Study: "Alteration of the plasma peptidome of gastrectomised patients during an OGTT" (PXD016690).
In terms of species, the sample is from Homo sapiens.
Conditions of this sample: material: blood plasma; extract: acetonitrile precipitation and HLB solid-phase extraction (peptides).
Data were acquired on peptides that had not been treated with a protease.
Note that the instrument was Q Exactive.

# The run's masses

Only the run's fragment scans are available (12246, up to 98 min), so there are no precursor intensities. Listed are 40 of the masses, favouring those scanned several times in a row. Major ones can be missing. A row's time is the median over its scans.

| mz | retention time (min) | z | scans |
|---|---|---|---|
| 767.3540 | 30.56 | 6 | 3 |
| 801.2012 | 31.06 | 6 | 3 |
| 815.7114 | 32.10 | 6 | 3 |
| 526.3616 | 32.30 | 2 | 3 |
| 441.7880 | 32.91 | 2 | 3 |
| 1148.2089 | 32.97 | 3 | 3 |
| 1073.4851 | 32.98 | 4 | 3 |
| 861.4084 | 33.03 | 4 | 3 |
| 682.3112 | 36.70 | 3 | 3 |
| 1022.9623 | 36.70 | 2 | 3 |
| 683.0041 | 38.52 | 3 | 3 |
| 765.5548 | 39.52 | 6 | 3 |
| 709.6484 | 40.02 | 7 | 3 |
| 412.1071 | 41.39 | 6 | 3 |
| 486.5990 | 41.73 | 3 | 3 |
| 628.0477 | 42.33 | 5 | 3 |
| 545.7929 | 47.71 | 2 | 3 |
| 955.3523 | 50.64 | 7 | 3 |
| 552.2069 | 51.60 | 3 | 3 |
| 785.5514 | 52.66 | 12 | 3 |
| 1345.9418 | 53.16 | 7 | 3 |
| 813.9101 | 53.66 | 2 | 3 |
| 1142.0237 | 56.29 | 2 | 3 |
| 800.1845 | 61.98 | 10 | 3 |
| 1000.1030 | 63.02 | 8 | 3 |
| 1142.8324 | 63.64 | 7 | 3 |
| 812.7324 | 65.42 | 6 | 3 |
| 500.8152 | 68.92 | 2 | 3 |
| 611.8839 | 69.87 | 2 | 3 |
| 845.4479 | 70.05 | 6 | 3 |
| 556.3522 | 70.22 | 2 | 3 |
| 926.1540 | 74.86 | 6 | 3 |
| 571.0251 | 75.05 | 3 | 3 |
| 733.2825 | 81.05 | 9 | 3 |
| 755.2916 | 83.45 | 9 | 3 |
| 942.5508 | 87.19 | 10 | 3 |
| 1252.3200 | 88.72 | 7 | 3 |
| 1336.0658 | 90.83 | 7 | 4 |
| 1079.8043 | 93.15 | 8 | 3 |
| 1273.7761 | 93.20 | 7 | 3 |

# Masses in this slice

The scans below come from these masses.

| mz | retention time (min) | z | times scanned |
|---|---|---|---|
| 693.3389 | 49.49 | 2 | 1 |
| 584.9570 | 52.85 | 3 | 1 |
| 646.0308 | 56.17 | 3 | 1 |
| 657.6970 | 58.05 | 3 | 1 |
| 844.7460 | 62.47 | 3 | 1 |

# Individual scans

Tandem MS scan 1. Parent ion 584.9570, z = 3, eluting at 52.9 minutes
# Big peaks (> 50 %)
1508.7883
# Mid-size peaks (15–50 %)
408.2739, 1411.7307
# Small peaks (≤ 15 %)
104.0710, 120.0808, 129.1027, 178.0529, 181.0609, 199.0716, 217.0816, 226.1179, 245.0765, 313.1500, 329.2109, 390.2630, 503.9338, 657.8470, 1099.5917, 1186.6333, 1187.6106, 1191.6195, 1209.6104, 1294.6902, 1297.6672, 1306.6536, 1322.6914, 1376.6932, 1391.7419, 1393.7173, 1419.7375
Hits: {"DEPPQSPWDRVKDLA": "90%"}
Annotated peaks: 217.08 a2, 226.12 internal-PQ, 245.08 b2, 313.15 internal-PQS, 657.85 y11++, 1099.59 y9, 1186.63 y10, 1297.67 y11-NH3, 1393.72 y12-H2O, 1411.73 y12, 1508.79 y13

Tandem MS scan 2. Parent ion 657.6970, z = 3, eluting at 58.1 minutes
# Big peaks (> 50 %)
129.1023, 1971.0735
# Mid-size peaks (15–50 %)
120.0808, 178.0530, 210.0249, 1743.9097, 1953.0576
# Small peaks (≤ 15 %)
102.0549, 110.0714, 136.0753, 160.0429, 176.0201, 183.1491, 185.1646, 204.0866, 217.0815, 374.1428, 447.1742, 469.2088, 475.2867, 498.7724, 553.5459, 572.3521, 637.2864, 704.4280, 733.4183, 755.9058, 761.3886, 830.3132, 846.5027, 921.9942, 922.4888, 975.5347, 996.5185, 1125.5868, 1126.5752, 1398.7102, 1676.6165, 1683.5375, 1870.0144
Hits: {"KVSFLSALEEYTKKLNT": "90%"}
Annotated peaks: 102.05 y1-H2O, 120.08 imm F, 136.08 imm Y, 217.08 y2-NH3, 475.29 y4, 498.77 y8++, 704.43 y6, 733.42 b7, 846.50 b8, 921.99 y16++, 975.53 b9, 996.52 y8, 1125.59 y9, 1743.91 y15, 1971.07 precursor

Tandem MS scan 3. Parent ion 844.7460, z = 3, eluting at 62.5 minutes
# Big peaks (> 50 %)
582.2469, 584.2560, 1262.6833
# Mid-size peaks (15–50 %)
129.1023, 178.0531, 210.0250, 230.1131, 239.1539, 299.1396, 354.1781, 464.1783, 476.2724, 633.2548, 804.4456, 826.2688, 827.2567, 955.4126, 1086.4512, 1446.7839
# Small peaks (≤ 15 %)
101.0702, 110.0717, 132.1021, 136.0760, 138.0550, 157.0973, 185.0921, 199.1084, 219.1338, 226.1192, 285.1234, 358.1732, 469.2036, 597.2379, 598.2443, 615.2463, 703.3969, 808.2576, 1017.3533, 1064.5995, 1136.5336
Hits: {"TQQPQQDEMPSPTFLTQVKESL": "99%"}
Annotated peaks: 101.07 imm Q, 132.10 y1, 219.13 y2, 230.11 b2, 354.18 internal-QQP, 358.17 b3, 469.20 internal-PQQD, 476.27 y4, 598.24 internal-PQQDE, 703.40 y6, 804.45 y7, 955.41 b8, 1064.60 y9, 1086.45 b9, 1446.78 y13

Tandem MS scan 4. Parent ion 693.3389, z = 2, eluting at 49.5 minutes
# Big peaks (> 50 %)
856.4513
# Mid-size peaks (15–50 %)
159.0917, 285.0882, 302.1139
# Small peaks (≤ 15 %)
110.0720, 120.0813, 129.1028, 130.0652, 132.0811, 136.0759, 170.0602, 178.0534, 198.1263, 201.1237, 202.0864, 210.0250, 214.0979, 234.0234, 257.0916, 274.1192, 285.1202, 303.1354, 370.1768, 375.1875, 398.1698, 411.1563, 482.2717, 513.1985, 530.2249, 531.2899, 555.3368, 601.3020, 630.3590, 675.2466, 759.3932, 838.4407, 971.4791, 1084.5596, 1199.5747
Hits: {"WDLDPEVRPTSA": "99%"}
Annotated peaks: 159.09 imm W, 274.12 a2, 302.11 b2, 375.19 y4, 482.27 internal-PEVR, 530.22 b4, 531.29 y5, 630.36 y6, 759.39 y7, 838.44 y8-H2O, 856.45 y8, 971.48 y9, 1084.56 y10

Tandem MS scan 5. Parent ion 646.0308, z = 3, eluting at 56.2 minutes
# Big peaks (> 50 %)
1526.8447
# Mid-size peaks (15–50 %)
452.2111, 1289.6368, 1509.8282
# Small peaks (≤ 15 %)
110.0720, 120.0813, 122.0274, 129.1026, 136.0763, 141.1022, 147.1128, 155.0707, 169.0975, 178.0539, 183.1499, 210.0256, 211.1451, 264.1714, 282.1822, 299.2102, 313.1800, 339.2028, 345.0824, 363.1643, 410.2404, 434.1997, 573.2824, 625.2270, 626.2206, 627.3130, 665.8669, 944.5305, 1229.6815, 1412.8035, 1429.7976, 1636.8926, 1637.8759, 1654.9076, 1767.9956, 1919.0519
Hits: {"APLQPVTPLQLFEGRRN": "90%"}
Annotated peaks: 120.08 imm F, 141.10 a2, 169.10 b2, 183.15 internal-PL-CO, 211.15 internal-PL, 264.17 b3-H2O, 282.18 b3, 339.20 internal-PLQ, 410.24 b4, 665.87 y11++, 1229.68 y10, 1429.80 y12, 1509.83 y13-NH3, 1526.84 y13, 1636.89 y14-H2O, 1637.88 y14-NH3, 1654.91 y14, 1768.00 y15

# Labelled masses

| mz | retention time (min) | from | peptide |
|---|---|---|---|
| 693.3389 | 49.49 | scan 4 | WDLDPEVRPTSA |
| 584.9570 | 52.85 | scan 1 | DEPPQSPWDRVKDLA |
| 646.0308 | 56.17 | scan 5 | APLQPVTPLQLFEGRRN |
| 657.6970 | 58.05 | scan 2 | KVSFLSALEEYTKKLNT |
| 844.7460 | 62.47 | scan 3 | TQQPQQDEMPSPTFLTQVKESL |